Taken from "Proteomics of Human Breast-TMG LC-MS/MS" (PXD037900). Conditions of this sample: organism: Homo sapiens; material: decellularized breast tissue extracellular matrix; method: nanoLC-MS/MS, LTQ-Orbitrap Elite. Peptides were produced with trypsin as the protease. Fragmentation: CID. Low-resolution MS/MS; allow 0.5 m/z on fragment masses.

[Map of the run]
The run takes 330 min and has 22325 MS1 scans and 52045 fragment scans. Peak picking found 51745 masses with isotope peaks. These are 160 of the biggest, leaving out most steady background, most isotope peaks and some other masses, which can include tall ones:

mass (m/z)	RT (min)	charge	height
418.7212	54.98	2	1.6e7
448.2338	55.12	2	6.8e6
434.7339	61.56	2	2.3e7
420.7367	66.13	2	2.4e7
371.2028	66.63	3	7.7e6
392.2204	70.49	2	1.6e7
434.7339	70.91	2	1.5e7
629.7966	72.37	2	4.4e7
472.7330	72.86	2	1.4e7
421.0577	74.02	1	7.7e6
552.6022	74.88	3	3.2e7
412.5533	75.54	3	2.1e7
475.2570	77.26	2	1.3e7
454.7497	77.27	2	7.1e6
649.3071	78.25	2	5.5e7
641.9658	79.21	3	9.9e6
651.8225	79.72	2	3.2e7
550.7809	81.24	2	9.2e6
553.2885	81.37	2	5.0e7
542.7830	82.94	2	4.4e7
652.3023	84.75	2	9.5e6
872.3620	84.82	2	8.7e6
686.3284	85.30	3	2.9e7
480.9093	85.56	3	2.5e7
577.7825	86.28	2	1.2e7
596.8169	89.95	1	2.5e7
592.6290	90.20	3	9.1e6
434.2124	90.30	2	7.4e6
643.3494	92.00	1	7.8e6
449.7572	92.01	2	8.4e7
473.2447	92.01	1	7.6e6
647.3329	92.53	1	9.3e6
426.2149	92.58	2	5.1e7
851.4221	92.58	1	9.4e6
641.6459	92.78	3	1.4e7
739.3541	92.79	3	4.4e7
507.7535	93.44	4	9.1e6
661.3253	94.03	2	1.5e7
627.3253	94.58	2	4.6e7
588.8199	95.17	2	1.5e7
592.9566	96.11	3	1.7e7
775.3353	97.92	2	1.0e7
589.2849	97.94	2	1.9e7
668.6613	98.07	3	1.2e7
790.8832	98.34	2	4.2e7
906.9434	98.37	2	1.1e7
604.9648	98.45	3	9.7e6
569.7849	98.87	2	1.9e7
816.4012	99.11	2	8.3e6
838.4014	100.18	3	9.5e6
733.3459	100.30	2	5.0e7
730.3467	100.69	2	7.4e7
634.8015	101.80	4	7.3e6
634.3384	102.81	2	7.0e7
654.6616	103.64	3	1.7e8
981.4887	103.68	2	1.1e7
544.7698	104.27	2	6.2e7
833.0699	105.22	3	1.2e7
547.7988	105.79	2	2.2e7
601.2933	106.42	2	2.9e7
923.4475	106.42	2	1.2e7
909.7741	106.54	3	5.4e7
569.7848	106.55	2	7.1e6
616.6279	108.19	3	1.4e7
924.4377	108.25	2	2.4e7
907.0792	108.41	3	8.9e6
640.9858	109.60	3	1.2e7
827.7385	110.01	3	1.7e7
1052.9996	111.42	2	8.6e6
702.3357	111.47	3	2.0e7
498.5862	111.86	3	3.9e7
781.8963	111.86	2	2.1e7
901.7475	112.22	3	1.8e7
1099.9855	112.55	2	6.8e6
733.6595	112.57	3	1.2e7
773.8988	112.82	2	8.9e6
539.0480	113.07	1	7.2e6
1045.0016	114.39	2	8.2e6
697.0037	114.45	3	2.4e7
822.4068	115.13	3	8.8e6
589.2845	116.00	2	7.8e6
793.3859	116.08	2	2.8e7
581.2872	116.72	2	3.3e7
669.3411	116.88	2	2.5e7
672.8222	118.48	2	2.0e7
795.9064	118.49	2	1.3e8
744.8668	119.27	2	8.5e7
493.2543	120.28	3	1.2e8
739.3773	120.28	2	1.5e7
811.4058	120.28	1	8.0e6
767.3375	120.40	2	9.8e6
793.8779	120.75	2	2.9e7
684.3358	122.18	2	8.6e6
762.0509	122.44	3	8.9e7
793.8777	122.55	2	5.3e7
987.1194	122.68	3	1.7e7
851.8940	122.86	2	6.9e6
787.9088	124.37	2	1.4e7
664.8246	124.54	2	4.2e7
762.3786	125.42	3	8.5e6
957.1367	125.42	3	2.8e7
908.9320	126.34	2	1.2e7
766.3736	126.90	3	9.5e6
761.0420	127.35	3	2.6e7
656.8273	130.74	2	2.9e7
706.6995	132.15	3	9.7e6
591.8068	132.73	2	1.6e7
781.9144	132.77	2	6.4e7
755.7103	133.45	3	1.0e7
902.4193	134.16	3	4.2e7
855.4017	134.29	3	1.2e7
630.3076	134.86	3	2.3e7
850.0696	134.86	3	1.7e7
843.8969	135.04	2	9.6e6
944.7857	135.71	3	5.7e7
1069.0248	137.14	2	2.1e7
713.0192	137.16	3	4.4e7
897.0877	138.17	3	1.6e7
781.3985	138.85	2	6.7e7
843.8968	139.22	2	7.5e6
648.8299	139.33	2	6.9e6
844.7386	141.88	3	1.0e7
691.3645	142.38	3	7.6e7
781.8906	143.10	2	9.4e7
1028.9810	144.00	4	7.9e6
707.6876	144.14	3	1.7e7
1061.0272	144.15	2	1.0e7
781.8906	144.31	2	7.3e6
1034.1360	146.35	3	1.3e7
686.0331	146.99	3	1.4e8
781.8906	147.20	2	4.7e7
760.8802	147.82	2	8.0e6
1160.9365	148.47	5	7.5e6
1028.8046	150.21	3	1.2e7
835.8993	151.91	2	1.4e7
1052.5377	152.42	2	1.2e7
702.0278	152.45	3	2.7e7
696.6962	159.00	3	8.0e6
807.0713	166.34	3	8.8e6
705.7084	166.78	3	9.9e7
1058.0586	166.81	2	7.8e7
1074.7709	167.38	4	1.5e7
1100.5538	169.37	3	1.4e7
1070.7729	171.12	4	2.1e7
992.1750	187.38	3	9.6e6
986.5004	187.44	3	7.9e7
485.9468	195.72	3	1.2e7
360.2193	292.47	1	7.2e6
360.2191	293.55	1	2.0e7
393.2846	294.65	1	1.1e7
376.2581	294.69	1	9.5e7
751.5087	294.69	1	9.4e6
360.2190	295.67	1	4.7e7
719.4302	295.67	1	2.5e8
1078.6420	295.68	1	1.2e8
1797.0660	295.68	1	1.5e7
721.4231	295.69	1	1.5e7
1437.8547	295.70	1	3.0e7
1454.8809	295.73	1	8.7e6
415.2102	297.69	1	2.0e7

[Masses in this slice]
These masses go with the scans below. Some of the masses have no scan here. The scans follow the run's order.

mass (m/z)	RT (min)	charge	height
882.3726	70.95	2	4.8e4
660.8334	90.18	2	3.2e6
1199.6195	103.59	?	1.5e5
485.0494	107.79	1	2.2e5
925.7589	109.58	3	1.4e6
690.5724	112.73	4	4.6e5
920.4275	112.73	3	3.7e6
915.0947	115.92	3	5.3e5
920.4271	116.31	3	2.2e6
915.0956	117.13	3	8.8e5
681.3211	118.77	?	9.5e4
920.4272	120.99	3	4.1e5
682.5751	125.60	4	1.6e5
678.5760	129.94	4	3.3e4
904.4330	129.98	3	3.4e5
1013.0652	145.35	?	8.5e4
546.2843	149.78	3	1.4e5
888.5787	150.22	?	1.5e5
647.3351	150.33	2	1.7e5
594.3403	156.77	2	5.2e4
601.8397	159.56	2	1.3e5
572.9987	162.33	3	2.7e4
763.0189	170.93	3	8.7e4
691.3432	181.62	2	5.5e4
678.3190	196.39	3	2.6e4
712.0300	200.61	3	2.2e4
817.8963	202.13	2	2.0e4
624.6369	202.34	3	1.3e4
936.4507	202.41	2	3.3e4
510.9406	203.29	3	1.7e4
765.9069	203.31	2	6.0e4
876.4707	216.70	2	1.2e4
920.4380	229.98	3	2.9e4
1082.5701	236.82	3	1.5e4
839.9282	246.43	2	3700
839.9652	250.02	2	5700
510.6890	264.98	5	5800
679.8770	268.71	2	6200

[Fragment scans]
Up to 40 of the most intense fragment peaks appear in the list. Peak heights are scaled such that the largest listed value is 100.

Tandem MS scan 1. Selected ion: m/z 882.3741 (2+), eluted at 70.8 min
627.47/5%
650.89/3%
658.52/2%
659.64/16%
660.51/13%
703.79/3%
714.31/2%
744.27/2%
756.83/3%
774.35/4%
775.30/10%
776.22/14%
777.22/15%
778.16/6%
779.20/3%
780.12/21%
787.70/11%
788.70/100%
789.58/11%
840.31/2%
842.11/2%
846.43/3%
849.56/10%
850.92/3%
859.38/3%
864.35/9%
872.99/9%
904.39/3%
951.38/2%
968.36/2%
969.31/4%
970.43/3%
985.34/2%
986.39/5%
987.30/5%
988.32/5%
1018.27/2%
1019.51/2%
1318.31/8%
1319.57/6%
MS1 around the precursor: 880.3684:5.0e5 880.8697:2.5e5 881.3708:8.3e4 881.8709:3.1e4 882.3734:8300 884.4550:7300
Potential peptides: no reliable match

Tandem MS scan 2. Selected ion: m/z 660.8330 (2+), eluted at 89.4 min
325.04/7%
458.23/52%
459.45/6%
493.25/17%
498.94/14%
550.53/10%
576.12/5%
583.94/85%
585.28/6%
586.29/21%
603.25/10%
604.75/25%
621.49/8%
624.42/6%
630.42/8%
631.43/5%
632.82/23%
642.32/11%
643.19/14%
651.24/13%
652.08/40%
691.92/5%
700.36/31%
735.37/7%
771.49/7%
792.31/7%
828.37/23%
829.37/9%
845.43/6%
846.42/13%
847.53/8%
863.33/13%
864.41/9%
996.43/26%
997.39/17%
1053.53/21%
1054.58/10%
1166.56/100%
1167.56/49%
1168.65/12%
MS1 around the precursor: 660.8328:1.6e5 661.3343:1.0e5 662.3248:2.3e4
Potential peptides: {"GPP[+15.9949]GPAGANGAP[+15.9949]GLR": 0.75}
Ion assignments: y13 1166.56; y13++ 583.94; y4 458.23; y13 isotope 1167.56; precursor-H2O++ 652.08; y7 700.36; y11 996.43; y9 828.37; y14++ 632.82; y6 586.29; y12 1053.53; y11 isotope 997.39; b6 493.25; y11++ 498.94; b11 863.33; b11-NH3 846.42; y12 isotope 1054.58; b8-H2O 603.25; y9 isotope 829.37; b11 isotope 864.41; b11-NH3 isotope 847.53; b9 735.37; y8 771.49; b10 792.31; b4 325.04; b11-H2O 845.43

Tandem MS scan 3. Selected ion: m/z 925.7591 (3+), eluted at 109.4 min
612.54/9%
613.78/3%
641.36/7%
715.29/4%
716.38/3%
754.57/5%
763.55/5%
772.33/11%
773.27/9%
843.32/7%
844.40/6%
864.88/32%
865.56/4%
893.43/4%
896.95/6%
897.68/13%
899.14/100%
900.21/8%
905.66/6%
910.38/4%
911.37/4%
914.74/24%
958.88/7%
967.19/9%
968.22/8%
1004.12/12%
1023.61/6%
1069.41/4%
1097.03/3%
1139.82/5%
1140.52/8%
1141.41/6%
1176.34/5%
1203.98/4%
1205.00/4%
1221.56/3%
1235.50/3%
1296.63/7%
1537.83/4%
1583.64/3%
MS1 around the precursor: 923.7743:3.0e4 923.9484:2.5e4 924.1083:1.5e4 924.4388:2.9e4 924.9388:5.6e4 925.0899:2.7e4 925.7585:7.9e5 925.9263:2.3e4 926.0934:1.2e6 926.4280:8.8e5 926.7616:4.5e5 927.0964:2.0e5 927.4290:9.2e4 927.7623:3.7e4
Potential peptides: no reliable match

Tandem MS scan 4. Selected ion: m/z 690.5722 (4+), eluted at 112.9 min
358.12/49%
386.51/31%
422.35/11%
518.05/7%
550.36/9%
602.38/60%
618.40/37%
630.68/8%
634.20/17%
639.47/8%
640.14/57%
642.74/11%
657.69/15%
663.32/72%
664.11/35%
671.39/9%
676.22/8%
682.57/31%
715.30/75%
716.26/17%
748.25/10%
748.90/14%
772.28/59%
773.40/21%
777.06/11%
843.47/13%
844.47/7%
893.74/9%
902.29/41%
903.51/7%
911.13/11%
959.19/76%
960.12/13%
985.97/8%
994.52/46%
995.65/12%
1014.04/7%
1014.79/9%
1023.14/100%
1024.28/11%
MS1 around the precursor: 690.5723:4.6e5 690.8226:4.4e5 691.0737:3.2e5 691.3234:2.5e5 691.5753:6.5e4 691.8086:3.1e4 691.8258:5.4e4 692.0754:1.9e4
Potential peptides: not identified

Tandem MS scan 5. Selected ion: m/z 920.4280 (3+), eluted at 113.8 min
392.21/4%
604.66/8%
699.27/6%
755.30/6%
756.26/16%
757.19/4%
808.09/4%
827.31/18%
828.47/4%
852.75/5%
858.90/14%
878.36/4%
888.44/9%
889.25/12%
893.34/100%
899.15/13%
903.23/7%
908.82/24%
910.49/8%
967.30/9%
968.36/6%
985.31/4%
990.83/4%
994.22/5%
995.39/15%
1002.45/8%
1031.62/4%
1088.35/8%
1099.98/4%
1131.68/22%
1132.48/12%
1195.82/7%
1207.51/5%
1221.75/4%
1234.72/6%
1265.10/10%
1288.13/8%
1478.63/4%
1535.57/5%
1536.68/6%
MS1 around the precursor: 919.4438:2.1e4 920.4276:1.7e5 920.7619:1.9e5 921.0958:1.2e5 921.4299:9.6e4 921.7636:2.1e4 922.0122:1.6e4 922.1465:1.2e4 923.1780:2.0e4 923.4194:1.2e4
Potential peptides: {"QGPSGASGERGPP[+15.9949]GP[+15.9949]MGPP[+15.9949]GLAGPPGESGR": 0.15, "QGPSGASGERGPP[+15.9949]GPM[+15.9949]GPP[+15.9949]GLAGPPGESGR": 0.10, "QGPSGASGERGP[+15.9949]P[+15.9949]GPMGPP[+15.9949]GLAGPPGESGR": 0.05}
These differ only in where the modification sits.
Ion assignments, taking the likeliest candidate: y24++ 1131.68; y9 827.31; y8 756.26; y21++ 995.39; y28+++ 858.90; y19++ 888.44; b11-NH3 or b21++ 967.30; y13++ 604.66; b22++ 1002.45; y23++ 1088.35; y26++ 1195.82; y7 699.27; y13 1207.51; b17-NH3 1535.57; b16-NH3 1478.63; y8 isotope 757.19; y9 isotope 828.47

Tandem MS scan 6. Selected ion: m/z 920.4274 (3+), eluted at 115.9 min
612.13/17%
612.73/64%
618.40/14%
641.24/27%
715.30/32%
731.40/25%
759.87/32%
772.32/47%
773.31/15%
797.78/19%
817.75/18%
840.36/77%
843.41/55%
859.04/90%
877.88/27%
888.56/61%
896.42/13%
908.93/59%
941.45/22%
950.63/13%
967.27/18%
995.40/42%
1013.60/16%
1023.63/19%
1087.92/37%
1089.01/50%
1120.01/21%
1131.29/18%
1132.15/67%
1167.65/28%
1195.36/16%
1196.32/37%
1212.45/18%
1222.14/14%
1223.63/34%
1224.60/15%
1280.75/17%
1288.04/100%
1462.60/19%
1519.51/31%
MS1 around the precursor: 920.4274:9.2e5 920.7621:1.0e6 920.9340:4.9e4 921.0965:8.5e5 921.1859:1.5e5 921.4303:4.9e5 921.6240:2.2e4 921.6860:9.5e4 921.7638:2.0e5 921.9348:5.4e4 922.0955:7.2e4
Potential peptides: {"QGPSGASGERGPP[+15.9949]GPMGPP[+15.9949]GLAGPP[+15.9949]GESGR": 0.30}
Ion assignments: y28++ 1288.04; y28+++ 859.04; y18++ 840.36; y19++ 888.56; y9 843.41; y8 772.32; y21++ 995.40; y23++ 1087.92; y13 1223.63; y7 715.30; b17-H2O++ 759.87; y29+++ 877.88; b16-H2O++ 731.40; y26+++ 797.78; b27-H2O++ or b27-NH3++ 1212.45; b18++ 817.75; y24++ 1131.29; y14 1280.75; y26++ 1195.36; y11 1013.60; y13 isotope 1224.60; y8 isotope 773.31; y6 618.40

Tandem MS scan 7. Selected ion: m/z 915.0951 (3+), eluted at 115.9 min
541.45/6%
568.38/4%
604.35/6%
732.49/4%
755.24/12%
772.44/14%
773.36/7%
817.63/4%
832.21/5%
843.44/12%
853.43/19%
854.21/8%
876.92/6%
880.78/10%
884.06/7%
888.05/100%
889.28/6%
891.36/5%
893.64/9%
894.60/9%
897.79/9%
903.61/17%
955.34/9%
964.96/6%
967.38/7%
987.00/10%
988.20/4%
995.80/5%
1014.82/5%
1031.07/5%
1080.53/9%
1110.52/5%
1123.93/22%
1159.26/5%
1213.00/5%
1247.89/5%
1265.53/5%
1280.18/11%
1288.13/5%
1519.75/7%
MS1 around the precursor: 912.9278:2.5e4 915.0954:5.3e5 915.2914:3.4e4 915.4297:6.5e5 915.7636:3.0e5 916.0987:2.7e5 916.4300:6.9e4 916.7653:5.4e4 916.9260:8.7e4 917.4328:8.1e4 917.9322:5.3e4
Potential peptides: {"QGPSGASGERGPP[+15.9949]GPMGPPGLAGPP[+15.9949]GESGR": 0.30}
Ion assignments: y24++ 1123.93; y28+++ 853.43; y8 772.44; y9 843.44; y8-NH3 755.24; y19++ 880.78; b20++ 894.60; y8 isotope 773.36; b11-NH3 967.38; b17-NH3 1519.75; y13++ 604.35; b12++ 541.45; y25++ 1159.26; y18++ 832.21; y12 1110.52; b27++ 1213.00; b7-NH3 568.38; b18++ 817.63

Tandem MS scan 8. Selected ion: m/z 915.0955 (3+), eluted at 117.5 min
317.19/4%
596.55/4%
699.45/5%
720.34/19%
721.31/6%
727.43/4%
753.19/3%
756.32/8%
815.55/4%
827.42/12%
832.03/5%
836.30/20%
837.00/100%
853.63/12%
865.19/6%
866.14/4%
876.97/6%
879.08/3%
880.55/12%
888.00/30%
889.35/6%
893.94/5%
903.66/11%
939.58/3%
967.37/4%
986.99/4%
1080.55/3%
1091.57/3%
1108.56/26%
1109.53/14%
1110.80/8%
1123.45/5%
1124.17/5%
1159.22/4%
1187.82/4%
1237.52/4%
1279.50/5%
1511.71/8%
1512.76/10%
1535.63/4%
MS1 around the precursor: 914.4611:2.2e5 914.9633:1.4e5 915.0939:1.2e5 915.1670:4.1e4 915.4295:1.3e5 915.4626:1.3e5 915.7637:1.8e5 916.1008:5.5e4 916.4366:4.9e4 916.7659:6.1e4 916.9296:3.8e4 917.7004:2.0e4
Potential peptides: no confident match

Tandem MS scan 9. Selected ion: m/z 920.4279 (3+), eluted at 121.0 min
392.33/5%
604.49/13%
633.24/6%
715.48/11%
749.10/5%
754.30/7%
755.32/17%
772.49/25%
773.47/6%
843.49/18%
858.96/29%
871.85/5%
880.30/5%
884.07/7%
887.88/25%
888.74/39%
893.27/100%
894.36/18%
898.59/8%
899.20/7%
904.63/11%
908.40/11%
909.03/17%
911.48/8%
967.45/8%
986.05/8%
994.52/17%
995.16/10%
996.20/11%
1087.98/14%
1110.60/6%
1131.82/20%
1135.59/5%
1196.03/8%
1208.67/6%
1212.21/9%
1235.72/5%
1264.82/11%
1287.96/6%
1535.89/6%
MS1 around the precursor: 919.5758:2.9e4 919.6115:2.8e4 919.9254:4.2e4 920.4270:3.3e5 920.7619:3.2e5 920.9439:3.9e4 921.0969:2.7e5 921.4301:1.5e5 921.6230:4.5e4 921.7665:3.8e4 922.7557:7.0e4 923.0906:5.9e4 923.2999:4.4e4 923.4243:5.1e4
Potential peptides: {"QGPSGASGERGP[+15.9949]P[+15.9949]GPMGPPGLAGPP[+15.9949]GESGR": 0.15, "QGPSGASGERGPP[+15.9949]GP[+15.9949]MGPPGLAGPP[+15.9949]GESGR": 0.05, "QGPSGASGERGPP[+15.9949]GPM[+15.9949]GPPGLAGPP[+15.9949]GESGR": 0.05}
These differ only in where the modification sits.
Ion assignments, taking the likeliest candidate: b20-H2O++ 893.27; y19++ 888.74; y28+++ 858.96; y8 772.49; y24++ 1131.82; y9 843.49; b22++ 994.52; y23++ 1087.98; y13++ 604.49; y14 or b28++ 1264.82; y7 715.48; b27-H2O++ 1212.21; y26++ 1196.03; b11-NH3 967.45; y12 1110.60; b17-NH3 1535.89; y14++ 633.24; y28++ 1287.96; y8 isotope 773.47

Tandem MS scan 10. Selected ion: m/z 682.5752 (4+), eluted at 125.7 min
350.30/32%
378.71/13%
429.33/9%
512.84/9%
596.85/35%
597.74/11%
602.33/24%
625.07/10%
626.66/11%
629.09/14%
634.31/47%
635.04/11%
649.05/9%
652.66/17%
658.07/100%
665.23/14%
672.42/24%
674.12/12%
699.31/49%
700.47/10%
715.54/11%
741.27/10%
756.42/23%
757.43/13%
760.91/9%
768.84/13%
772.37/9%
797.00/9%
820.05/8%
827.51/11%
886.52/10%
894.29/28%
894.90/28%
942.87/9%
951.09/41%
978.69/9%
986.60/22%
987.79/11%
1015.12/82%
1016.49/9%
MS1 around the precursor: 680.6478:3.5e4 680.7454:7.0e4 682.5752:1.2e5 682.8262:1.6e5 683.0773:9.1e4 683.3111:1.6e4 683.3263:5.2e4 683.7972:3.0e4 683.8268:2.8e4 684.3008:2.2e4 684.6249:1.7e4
Potential peptides: {"QGPSGASGERGPP[+15.9949]GPMGPPGLAGPPGESGR": 0.30}
Ion assignments: b23++ 1015.12; y7 699.31; b21++ 951.09; y7++ 350.30; b20++ 894.90; y6 602.33; y8 756.42; b22++ 986.60; y8++ 378.71; b17++ 768.84; y8 isotope 757.43; y9 827.51; b14++ 626.66; y7 isotope 700.47

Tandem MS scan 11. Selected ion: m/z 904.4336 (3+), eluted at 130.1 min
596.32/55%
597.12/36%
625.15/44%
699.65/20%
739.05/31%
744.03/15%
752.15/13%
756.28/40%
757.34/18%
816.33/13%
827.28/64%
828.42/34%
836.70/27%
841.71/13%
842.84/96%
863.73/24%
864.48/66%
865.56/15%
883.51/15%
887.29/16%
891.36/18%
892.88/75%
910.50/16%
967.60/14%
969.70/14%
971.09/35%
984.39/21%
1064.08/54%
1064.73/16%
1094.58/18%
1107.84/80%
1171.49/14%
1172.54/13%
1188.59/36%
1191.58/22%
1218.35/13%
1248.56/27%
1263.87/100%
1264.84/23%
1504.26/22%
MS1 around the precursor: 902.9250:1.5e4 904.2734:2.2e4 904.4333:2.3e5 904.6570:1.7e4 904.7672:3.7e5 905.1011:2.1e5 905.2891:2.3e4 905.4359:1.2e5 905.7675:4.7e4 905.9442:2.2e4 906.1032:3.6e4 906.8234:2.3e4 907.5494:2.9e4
Potential peptides: {"QGPSGASGERGPPGPMGPPGLAGPPGESGR": 0.99}
Ion assignments: y28++ 1263.87; y28+++ 842.84; y24++ 1107.84; y20++ 892.88; y19++ 864.48; y9 827.28; y13++ 596.32; y23++ 1064.08; y8 756.28; y21++ 971.09; y9 isotope 828.42; y16++ 739.05; y14 1248.56; y13 1191.58; b11 984.39; y12 1094.58; y8 isotope 757.34; y26++ 1171.49; y18++ 816.33

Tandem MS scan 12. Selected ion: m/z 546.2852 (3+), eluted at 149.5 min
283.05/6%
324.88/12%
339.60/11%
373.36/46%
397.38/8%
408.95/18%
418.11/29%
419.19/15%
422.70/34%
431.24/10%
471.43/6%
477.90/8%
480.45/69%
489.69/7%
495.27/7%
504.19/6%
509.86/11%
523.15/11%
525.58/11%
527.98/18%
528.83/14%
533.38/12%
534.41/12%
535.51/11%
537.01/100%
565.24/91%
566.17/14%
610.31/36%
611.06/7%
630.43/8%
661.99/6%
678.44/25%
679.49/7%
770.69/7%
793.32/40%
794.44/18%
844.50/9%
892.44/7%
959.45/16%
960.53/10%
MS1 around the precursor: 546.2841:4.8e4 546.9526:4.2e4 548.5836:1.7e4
Potential peptides: {"QTHLAPPVDIFENR": 0.99}
Ion assignments: b10++ 537.01; y4 565.24; b9++ 480.45; b7++ 373.36; y6 793.32; b11++ 610.31; b8++ 422.70; y3 418.11; y5 678.44; b10-H2O++ 527.98; y6 isotope 794.44; b9 959.45; y4 isotope 566.17; b6++ 324.88; y5++ 339.60; b9 isotope 960.53; b8 844.50; b6-H2O 630.43; y6++ 397.38; y7 892.44; y8++ 495.27; y5 isotope 679.49; y4++ 283.05; b9-H2O++ 471.43

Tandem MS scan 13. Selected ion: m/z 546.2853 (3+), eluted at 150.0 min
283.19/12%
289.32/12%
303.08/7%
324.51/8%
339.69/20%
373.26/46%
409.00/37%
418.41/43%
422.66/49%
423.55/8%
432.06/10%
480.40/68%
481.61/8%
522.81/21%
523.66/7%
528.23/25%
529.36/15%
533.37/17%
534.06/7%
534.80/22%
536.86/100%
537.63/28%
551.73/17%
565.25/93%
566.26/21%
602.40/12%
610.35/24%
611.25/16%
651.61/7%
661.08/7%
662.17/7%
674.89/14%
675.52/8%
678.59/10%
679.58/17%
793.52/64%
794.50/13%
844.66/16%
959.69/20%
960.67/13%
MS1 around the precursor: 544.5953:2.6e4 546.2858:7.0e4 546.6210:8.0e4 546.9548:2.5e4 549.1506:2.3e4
The same precursor as scan 12 and at about the same time. The peaks in common include that scan's b8++, b9, b10++, b11++, y3, y4, y5 and y6.
Potential peptides: {"QTHLAPPVDIFENR": 0.99}
Ion assignments: b10++ 536.86; y4 565.25; b4 or b9++ 480.40; y6 793.52; b8++ 422.66; b7++ 373.26; y3 418.41; b11++ 610.35; y4 isotope 566.26; b9 959.69; b5-H2O 533.37; b8 844.66; b12++ 674.89; b9 isotope 960.67; y6 isotope 794.50; y2 289.32; y5 678.59

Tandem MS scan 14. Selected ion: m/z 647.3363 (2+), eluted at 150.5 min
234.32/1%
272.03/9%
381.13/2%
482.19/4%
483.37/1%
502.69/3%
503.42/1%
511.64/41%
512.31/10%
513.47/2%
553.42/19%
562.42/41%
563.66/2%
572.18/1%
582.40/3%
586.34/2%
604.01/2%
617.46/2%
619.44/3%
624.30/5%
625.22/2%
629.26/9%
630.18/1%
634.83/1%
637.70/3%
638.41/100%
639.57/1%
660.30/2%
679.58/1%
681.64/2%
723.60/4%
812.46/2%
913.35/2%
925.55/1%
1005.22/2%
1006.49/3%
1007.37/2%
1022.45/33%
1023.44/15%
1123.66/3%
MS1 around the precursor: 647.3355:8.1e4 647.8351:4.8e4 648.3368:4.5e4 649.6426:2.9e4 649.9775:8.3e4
Potential peptides: {"GLTPDSVAATFSK": 0.99}
Ion assignments: precursor-H2O++ 638.41; y10++ 511.64; y11++ 562.42; y10 1022.45; y5 or y11-H2O++ 553.42; y10 isotope 1023.44; b3 272.03; y6 624.30; y4 482.19; y11 1123.66; y10-H2O++ 502.69; b10 913.35; y6 isotope 625.22; y4 isotope 483.37

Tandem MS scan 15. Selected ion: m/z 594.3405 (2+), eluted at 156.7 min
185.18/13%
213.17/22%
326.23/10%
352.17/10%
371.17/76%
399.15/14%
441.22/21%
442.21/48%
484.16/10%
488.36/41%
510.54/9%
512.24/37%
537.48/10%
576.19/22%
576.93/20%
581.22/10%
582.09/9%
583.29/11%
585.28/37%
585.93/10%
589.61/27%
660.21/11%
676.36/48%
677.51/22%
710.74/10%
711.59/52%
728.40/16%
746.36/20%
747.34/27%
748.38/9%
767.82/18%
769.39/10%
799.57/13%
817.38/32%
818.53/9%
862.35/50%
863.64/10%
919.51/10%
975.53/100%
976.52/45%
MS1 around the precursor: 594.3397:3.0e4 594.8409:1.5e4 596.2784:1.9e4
Potential peptides: {"IVLDASFAPVR": 0.99}
Ion assignments: y9 975.53; y3 371.17; y8 862.35; y6 676.36; y4 442.21; y9 isotope 976.52; y9++ 488.36; precursor-H2O++ 585.28; b5 512.24; b8 817.38; y7 747.34; b2 213.17; y6 isotope 677.51; b4 441.22; b7 746.36; b7-H2O 728.40; a2 185.18; b6-H2O 581.22; b3 326.23; y7 isotope 748.38; b8 isotope 818.53

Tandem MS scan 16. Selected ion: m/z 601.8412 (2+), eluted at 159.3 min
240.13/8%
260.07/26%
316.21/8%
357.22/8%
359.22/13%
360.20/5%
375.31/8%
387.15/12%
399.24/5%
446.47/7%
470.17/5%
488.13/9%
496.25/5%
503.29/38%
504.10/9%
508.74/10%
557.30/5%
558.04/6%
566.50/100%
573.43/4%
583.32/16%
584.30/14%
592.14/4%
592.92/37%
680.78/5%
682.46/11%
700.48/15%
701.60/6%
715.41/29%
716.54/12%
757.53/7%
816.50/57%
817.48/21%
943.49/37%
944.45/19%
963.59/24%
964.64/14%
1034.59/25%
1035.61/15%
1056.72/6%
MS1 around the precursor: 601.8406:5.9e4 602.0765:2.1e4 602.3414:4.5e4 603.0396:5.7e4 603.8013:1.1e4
Potential peptides: {"APAFTLVGADLK": 0.99}
Ion assignments: y11++ 566.50; y8 816.50; y5 503.29; b10 943.49; precursor-H2O++ 592.92; y7 715.41; y2 260.07; y10 1034.59; y9 963.59; y8 isotope 817.48; b10 isotope 944.45; b6-H2O 583.32; b7 700.48; y10 isotope 1035.61; y9 isotope 964.64; a4 359.22; b4 387.15; y7 isotope 716.54; b7-H2O 682.46; b5 488.13; y5 isotope 504.10; b3 240.13; y3 375.31; y3-H2O 357.22; b8 757.53; b11 1056.72; b7 isotope 701.60; b5-H2O 470.17; y11-H2O++ 557.30; a6 573.43

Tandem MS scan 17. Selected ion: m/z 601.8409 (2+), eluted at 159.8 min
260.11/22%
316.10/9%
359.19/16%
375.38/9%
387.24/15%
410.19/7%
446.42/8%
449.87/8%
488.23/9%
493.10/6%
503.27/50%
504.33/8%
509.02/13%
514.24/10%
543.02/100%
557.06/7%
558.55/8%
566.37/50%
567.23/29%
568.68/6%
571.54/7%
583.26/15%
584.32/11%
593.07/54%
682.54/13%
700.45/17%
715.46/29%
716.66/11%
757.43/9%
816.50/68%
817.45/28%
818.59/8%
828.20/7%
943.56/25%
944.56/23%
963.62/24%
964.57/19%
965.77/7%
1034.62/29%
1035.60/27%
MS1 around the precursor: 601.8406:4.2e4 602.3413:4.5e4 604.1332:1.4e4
The same precursor as scan 16 and at about the same time. The peaks in common include scan 16's y2, y3, y5, y7, y8, y9, y10 and y11++.
Potential peptides: {"APAFTLVGADLK": 0.99}
Ion assignments: y8 816.50; precursor-H2O++ 593.07; y5 503.27; y11++ 566.37; y7 715.46; y10 1034.62; y8 isotope 817.45; b10 943.56; y9 963.62; y2 260.11; b7 700.45; a4 359.19; b6-H2O 583.26; b4 387.24; y10-H2O++ 509.02; y7 isotope 716.66; b5 488.23; b8 757.43; y3 375.38; y5 isotope 504.33; y4 446.42

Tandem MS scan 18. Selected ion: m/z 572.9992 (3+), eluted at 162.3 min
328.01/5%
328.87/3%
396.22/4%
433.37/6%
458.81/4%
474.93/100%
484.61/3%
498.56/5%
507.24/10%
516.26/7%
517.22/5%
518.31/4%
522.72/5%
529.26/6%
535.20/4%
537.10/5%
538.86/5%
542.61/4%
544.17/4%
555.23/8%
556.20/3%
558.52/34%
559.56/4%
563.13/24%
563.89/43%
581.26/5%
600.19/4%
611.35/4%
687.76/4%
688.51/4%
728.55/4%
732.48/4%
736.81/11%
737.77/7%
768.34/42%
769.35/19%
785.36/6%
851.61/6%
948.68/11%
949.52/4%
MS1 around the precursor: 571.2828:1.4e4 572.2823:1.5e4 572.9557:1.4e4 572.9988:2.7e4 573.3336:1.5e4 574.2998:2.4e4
Potential peptides: {"HASYVPLPPLVQAVPK via the M+1 peak": 0.99}
Ion assignments: y9++ 474.93; b7 768.34; b5 558.52; b7 isotope 769.35; y9 948.68; b14++ 736.81; y8 851.61; b8++ 433.37; y9 isotope 949.52; b5 isotope 559.56

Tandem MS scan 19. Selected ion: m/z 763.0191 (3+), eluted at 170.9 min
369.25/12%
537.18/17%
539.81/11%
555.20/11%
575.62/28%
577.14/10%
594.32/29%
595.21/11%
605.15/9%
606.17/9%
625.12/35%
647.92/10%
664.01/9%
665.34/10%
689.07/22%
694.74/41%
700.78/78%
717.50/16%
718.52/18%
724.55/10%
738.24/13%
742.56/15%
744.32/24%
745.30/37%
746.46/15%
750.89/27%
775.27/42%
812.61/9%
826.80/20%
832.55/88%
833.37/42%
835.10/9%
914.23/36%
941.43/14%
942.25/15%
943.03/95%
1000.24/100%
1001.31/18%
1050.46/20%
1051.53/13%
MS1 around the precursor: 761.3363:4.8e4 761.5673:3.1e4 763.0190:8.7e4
Potential peptides: {"DATDGYDGGWVAHPGLVEPAMK via the M+1 peak": 0.99}
Ion assignments: y19++ 1000.24; y16++ 832.55; y20+++ 700.78; y15++ 775.27; y17++ 914.23; y12++ 625.12; y11++ 575.62; y20++ 1050.46; y9 941.43; b7 738.24; y10++ 539.81; y21+++ 724.55; b6-H2O or b12++ 605.15

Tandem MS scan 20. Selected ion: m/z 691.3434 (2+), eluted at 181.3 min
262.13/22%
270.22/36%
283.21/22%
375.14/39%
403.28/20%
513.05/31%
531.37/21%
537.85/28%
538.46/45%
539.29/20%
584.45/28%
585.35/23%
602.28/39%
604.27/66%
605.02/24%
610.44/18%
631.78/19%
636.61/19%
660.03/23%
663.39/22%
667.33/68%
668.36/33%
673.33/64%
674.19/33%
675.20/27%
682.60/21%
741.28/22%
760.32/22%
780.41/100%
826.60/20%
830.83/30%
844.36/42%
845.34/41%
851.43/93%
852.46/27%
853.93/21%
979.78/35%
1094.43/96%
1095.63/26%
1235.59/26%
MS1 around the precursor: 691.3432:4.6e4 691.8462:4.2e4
Potential peptides: {"SSLDQALEYLDK": 0.99}
Ion assignments: y6 780.41; y9 1094.43; y7 851.43; y5 667.33; y10++ 604.27; y4 538.46; b8 844.36; b6 602.28; y3 375.14; b3-H2O 270.22; y5 isotope 668.36; y7 isotope 852.46; b11 1235.59; y2 262.13; precursor-H2O++ 682.60; b5 531.37; b4 403.28; y4 isotope 539.29

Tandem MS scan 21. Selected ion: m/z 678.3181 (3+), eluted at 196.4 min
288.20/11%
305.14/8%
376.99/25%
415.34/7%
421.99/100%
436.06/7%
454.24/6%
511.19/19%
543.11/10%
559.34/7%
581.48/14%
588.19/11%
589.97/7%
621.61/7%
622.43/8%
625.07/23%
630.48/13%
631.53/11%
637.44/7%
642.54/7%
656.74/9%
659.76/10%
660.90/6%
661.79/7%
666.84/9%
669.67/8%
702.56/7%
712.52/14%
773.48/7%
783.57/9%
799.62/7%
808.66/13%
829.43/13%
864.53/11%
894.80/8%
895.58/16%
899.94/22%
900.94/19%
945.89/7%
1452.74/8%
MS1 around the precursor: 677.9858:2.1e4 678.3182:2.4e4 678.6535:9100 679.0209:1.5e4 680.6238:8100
Potential peptides: {"AAPDQFAAQAYDAMYIASK via the M+1 peak": 0.75, "AAPDQ[+0.9840]FAAQAYDAMYIASK": 0.05, "AAPDQFAAQ[+0.9840]AYDAMYIASK": 0.05}
The extra dalton could be deamidation or an isotope peak.
Ion assignments, taking the likeliest candidate: b17++ 899.94; y6 712.52; y5 581.48; b6 630.48; b16++ 864.53; y3-NH3 288.20; y7 783.57; y17++ 945.89

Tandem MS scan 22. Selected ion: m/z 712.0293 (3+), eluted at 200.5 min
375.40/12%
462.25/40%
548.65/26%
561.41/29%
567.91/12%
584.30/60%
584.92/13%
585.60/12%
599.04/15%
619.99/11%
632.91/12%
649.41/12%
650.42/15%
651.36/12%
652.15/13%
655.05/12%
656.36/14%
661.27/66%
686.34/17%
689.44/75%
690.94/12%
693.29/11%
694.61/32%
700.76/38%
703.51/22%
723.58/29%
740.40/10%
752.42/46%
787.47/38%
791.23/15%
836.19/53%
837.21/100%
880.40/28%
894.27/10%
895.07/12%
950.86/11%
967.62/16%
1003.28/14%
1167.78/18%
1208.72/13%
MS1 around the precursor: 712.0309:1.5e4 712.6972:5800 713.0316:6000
Potential peptides: {"VPAATEASAQLGAMFGAVSVEK": 0.90}
Ion assignments: b18++ 837.21; y7 689.44; b13++ 584.30; y4 462.25; b17++ 787.47; b15++ 723.58; y5 561.41; b19++ 880.40; y11++ or b12++ 548.65; b13 1167.78; y9 967.62; y12 1208.72; y3 375.40

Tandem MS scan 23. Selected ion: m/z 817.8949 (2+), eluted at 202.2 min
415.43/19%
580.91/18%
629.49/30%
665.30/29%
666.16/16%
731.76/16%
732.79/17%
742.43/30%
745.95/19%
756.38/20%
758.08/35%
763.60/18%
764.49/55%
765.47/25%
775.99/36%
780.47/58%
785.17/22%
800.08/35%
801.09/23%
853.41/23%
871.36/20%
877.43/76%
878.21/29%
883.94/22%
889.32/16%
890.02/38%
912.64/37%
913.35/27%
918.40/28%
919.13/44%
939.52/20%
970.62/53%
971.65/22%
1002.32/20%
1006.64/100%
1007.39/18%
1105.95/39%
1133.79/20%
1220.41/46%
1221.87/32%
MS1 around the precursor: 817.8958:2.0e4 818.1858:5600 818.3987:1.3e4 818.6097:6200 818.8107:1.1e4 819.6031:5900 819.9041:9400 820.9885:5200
Potential peptides: {"DEGLDVEIVDFAGGAK": 0.90}
Ion assignments: y10 1006.64; y9 877.43; y8 764.49; b9 970.62; y12 1220.41; y11 1105.95; b6 629.49; y7 665.30; y8 isotope 765.47; b8-H2O 853.41; b9 isotope 971.65; b8 871.36; b4 415.43; y7 isotope 666.16

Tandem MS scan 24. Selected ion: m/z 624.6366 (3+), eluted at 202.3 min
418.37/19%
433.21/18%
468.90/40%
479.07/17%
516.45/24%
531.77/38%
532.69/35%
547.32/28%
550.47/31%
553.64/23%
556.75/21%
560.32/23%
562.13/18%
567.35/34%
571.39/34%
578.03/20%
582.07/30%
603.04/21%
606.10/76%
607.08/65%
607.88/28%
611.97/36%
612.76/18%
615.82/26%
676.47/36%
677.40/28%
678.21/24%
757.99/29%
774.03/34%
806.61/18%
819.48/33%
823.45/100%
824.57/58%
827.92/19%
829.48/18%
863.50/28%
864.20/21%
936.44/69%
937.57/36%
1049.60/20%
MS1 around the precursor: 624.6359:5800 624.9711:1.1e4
Potential peptides: {"SQTNESFAALFEESIAK": 0.90}
Ion assignments: y7 823.45; b9 or y8 936.44; y7 isotope 824.57; y8++ or b9++ 468.90; y6 676.47; b16++ 863.50; y5 547.32; b10-H2O++ 516.45; b5 560.32; b10 1049.60; y4 418.37; b15++ 827.92; b8++ 433.21

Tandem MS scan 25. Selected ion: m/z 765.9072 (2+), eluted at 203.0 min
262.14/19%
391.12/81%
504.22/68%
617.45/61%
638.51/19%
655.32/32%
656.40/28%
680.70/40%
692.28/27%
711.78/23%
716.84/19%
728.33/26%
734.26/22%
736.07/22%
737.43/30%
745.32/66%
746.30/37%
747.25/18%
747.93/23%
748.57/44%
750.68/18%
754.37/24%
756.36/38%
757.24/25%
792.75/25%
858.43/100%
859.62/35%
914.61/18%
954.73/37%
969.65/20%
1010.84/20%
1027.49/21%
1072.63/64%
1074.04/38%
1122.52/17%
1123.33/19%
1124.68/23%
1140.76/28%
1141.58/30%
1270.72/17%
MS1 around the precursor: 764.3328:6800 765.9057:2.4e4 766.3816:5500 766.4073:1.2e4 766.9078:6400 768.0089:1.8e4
Potential peptides: {"GNTGETLLQLLESR": 0.99}
Ion assignments: y7 858.43; y3 391.12; y4 504.22; y6 745.32; y9 1072.63; y5 617.45; y12++ 680.70; y6 isotope 746.30; y7 isotope 859.62; b7-H2O 655.32; y13++ 737.43; y6-NH3 or y13-H2O++ 728.33; b10 1027.49; y2 262.14; b11-H2O 1122.52

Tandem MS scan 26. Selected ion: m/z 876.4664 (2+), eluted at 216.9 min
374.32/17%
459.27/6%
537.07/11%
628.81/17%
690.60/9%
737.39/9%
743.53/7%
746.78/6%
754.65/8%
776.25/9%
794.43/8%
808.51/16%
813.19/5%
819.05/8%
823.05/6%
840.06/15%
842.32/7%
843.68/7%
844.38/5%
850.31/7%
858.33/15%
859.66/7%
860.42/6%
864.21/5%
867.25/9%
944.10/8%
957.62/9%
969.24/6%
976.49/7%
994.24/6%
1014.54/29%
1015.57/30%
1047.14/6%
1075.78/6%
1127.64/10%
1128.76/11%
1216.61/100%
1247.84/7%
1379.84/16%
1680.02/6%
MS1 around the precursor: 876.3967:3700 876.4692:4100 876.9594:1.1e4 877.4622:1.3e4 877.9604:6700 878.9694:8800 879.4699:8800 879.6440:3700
Potential peptides: {"YAFLELGVDDGIIVAR via the M+1 peak": 0.90}
Ion assignments: y10 1014.54; y12++ 628.81; y8 858.33; y11 1127.64; y9 957.62; b6 737.39; b7-H2O 776.25; precursor-H2O++ 867.25; b7 794.43; y7 743.53

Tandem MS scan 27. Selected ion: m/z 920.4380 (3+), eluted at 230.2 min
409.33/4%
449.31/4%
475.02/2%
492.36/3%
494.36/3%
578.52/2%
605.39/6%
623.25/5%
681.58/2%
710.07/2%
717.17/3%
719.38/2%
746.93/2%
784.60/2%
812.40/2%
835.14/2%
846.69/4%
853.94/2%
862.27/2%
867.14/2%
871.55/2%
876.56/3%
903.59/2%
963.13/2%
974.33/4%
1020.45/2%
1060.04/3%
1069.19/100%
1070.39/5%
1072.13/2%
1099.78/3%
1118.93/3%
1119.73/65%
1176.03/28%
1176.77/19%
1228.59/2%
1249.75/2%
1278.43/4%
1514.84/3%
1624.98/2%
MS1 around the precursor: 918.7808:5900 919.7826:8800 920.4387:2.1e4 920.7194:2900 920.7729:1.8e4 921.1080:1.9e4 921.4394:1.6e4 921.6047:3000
Potential peptides: {"GFGFITPDGGGADLFAHFSEIQGSGFK": 0.90}
Ion assignments: y21++ or b21++ 1069.19; y22++ 1119.73; y23++ 1176.03; b4 409.33; y25++ 1278.43; y10 1099.78; a5 494.36; y22+++ 746.93; y19++ 963.13

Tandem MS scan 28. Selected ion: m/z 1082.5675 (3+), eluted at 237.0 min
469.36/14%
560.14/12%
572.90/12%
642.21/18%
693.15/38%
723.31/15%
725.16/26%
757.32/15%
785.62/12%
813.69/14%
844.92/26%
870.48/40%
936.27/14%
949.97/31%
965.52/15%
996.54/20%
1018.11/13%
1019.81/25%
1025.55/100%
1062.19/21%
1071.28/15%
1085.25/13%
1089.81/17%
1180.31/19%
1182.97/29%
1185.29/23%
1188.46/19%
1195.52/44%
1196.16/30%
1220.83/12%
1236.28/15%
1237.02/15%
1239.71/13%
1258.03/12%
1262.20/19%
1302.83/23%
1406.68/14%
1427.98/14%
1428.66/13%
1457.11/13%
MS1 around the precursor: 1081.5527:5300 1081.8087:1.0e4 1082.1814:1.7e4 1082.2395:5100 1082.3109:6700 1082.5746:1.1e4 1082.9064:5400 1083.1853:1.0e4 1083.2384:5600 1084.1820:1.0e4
Potential peptides: {"SGTLTYEAVGQLTALGLGQSSAVGIGGDPINGLK via the M+1 peak": 0.30, "SGTLTYEAVGQLTALGLGQ[+0.9840]SSAVGIGGDPINGLK": 0.05}
Ion assignments, taking the likeliest candidate: y9 870.48; y15++ 693.15; b28++ or y28-H2O++ 1302.83; b25++ 1188.46; b27-H2O++ 1236.28; y10-H2O or b20-H2O++ 965.52; y8 813.69; b21++ 1018.11; y17++ 785.62

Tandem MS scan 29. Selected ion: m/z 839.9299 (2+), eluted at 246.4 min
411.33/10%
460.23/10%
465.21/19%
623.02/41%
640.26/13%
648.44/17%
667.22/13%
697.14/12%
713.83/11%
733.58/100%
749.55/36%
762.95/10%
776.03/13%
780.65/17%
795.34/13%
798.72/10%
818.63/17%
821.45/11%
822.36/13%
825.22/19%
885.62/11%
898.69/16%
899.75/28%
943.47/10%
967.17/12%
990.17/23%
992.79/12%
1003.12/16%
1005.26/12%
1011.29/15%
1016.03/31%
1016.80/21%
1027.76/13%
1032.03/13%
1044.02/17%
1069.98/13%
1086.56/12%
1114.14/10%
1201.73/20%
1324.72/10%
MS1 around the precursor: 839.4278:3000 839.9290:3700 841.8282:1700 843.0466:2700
Potential peptides: unidentified

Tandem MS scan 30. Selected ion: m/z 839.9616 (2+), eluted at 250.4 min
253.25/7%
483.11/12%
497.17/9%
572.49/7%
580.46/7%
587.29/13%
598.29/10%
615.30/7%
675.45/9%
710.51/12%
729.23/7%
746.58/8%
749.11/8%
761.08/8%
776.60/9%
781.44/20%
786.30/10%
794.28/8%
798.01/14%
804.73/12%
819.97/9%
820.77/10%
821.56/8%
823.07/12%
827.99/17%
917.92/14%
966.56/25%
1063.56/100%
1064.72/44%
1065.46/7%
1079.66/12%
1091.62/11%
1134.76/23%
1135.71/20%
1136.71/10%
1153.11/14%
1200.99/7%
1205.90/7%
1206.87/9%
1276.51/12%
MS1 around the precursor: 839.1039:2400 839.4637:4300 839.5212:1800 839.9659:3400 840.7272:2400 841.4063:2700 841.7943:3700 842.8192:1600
Potential peptides: unidentified

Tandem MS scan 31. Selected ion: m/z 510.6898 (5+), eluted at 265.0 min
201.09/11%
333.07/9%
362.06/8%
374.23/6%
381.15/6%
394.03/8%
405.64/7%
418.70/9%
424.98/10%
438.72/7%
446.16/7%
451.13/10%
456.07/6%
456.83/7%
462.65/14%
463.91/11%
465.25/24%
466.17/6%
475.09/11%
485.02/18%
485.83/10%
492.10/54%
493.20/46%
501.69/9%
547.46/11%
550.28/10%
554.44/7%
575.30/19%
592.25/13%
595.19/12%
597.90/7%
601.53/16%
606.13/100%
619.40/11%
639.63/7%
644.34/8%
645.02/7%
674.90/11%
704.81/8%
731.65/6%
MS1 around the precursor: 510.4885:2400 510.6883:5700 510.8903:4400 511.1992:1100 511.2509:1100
Potential peptides: no reliable match

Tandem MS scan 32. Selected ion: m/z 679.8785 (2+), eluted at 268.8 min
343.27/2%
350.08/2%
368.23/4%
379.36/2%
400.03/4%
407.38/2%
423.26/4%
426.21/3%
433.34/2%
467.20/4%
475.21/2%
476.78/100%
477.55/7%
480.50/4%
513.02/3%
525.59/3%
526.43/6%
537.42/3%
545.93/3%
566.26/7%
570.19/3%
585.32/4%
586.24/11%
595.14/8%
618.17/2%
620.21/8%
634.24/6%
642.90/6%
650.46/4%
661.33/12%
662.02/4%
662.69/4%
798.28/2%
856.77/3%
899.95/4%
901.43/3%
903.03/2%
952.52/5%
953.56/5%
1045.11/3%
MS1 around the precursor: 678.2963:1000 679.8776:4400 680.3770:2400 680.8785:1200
Potential peptides: no reliable match

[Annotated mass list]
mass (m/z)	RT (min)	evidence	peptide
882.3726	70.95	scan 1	unlabelled
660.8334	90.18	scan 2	GPP[+15.9949]GPAGANGAP[+15.9949]GLR (uncertain)
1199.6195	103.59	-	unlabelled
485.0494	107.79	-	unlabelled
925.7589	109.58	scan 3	unlabelled
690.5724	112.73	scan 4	unlabelled
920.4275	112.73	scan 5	QGPSGASGERGPP[+15.9949]GP[+15.9949]MGPP[+15.9949]GLAGPPGESGR (only a guess)
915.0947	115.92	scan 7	QGPSGASGERGPP[+15.9949]GPMGPPGLAGPP[+15.9949]GESGR (only a guess)
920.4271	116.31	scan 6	QGPSGASGERGPP[+15.9949]GPMGPP[+15.9949]GLAGPP[+15.9949]GESGR (only a guess)
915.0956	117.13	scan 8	unlabelled
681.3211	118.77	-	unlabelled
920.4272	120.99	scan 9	QGPSGASGERGP[+15.9949]P[+15.9949]GPMGPPGLAGPP[+15.9949]GESGR (only a guess)
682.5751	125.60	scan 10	QGPSGASGERGPP[+15.9949]GPMGPPGLAGPPGESGR (only a guess)
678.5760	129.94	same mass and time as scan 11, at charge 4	QGPSGASGERGPPGPMGPPGLAGPPGESGR
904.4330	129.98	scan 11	QGPSGASGERGPPGPMGPPGLAGPPGESGR
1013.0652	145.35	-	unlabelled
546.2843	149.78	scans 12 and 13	QTHLAPPVDIFENR
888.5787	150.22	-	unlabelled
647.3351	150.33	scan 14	GLTPDSVAATFSK
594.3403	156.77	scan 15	IVLDASFAPVR
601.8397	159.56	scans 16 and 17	APAFTLVGADLK
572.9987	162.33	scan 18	HASYVPLPPLVQAVPK via the M+1 peak
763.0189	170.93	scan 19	DATDGYDGGWVAHPGLVEPAMK via the M+1 peak
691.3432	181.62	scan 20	SSLDQALEYLDK
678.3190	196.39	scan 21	AAPDQFAAQAYDAMYIASK via the M+1 peak (uncertain)
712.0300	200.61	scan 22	VPAATEASAQLGAMFGAVSVEK
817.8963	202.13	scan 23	DEGLDVEIVDFAGGAK
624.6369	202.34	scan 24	SQTNESFAALFEESIAK
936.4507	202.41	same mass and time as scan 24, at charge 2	SQTNESFAALFEESIAK
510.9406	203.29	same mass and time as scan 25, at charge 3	GNTGETLLQLLESR
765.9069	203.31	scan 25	GNTGETLLQLLESR
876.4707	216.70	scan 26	YAFLELGVDDGIIVAR via the M+1 peak
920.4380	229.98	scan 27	GFGFITPDGGGADLFAHFSEIQGSGFK
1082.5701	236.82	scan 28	SGTLTYEAVGQLTALGLGQSSAVGIGGDPINGLK via the M+1 peak (only a guess)
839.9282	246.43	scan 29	unlabelled
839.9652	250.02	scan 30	unlabelled
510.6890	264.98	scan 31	unlabelled
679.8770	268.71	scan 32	unlabelled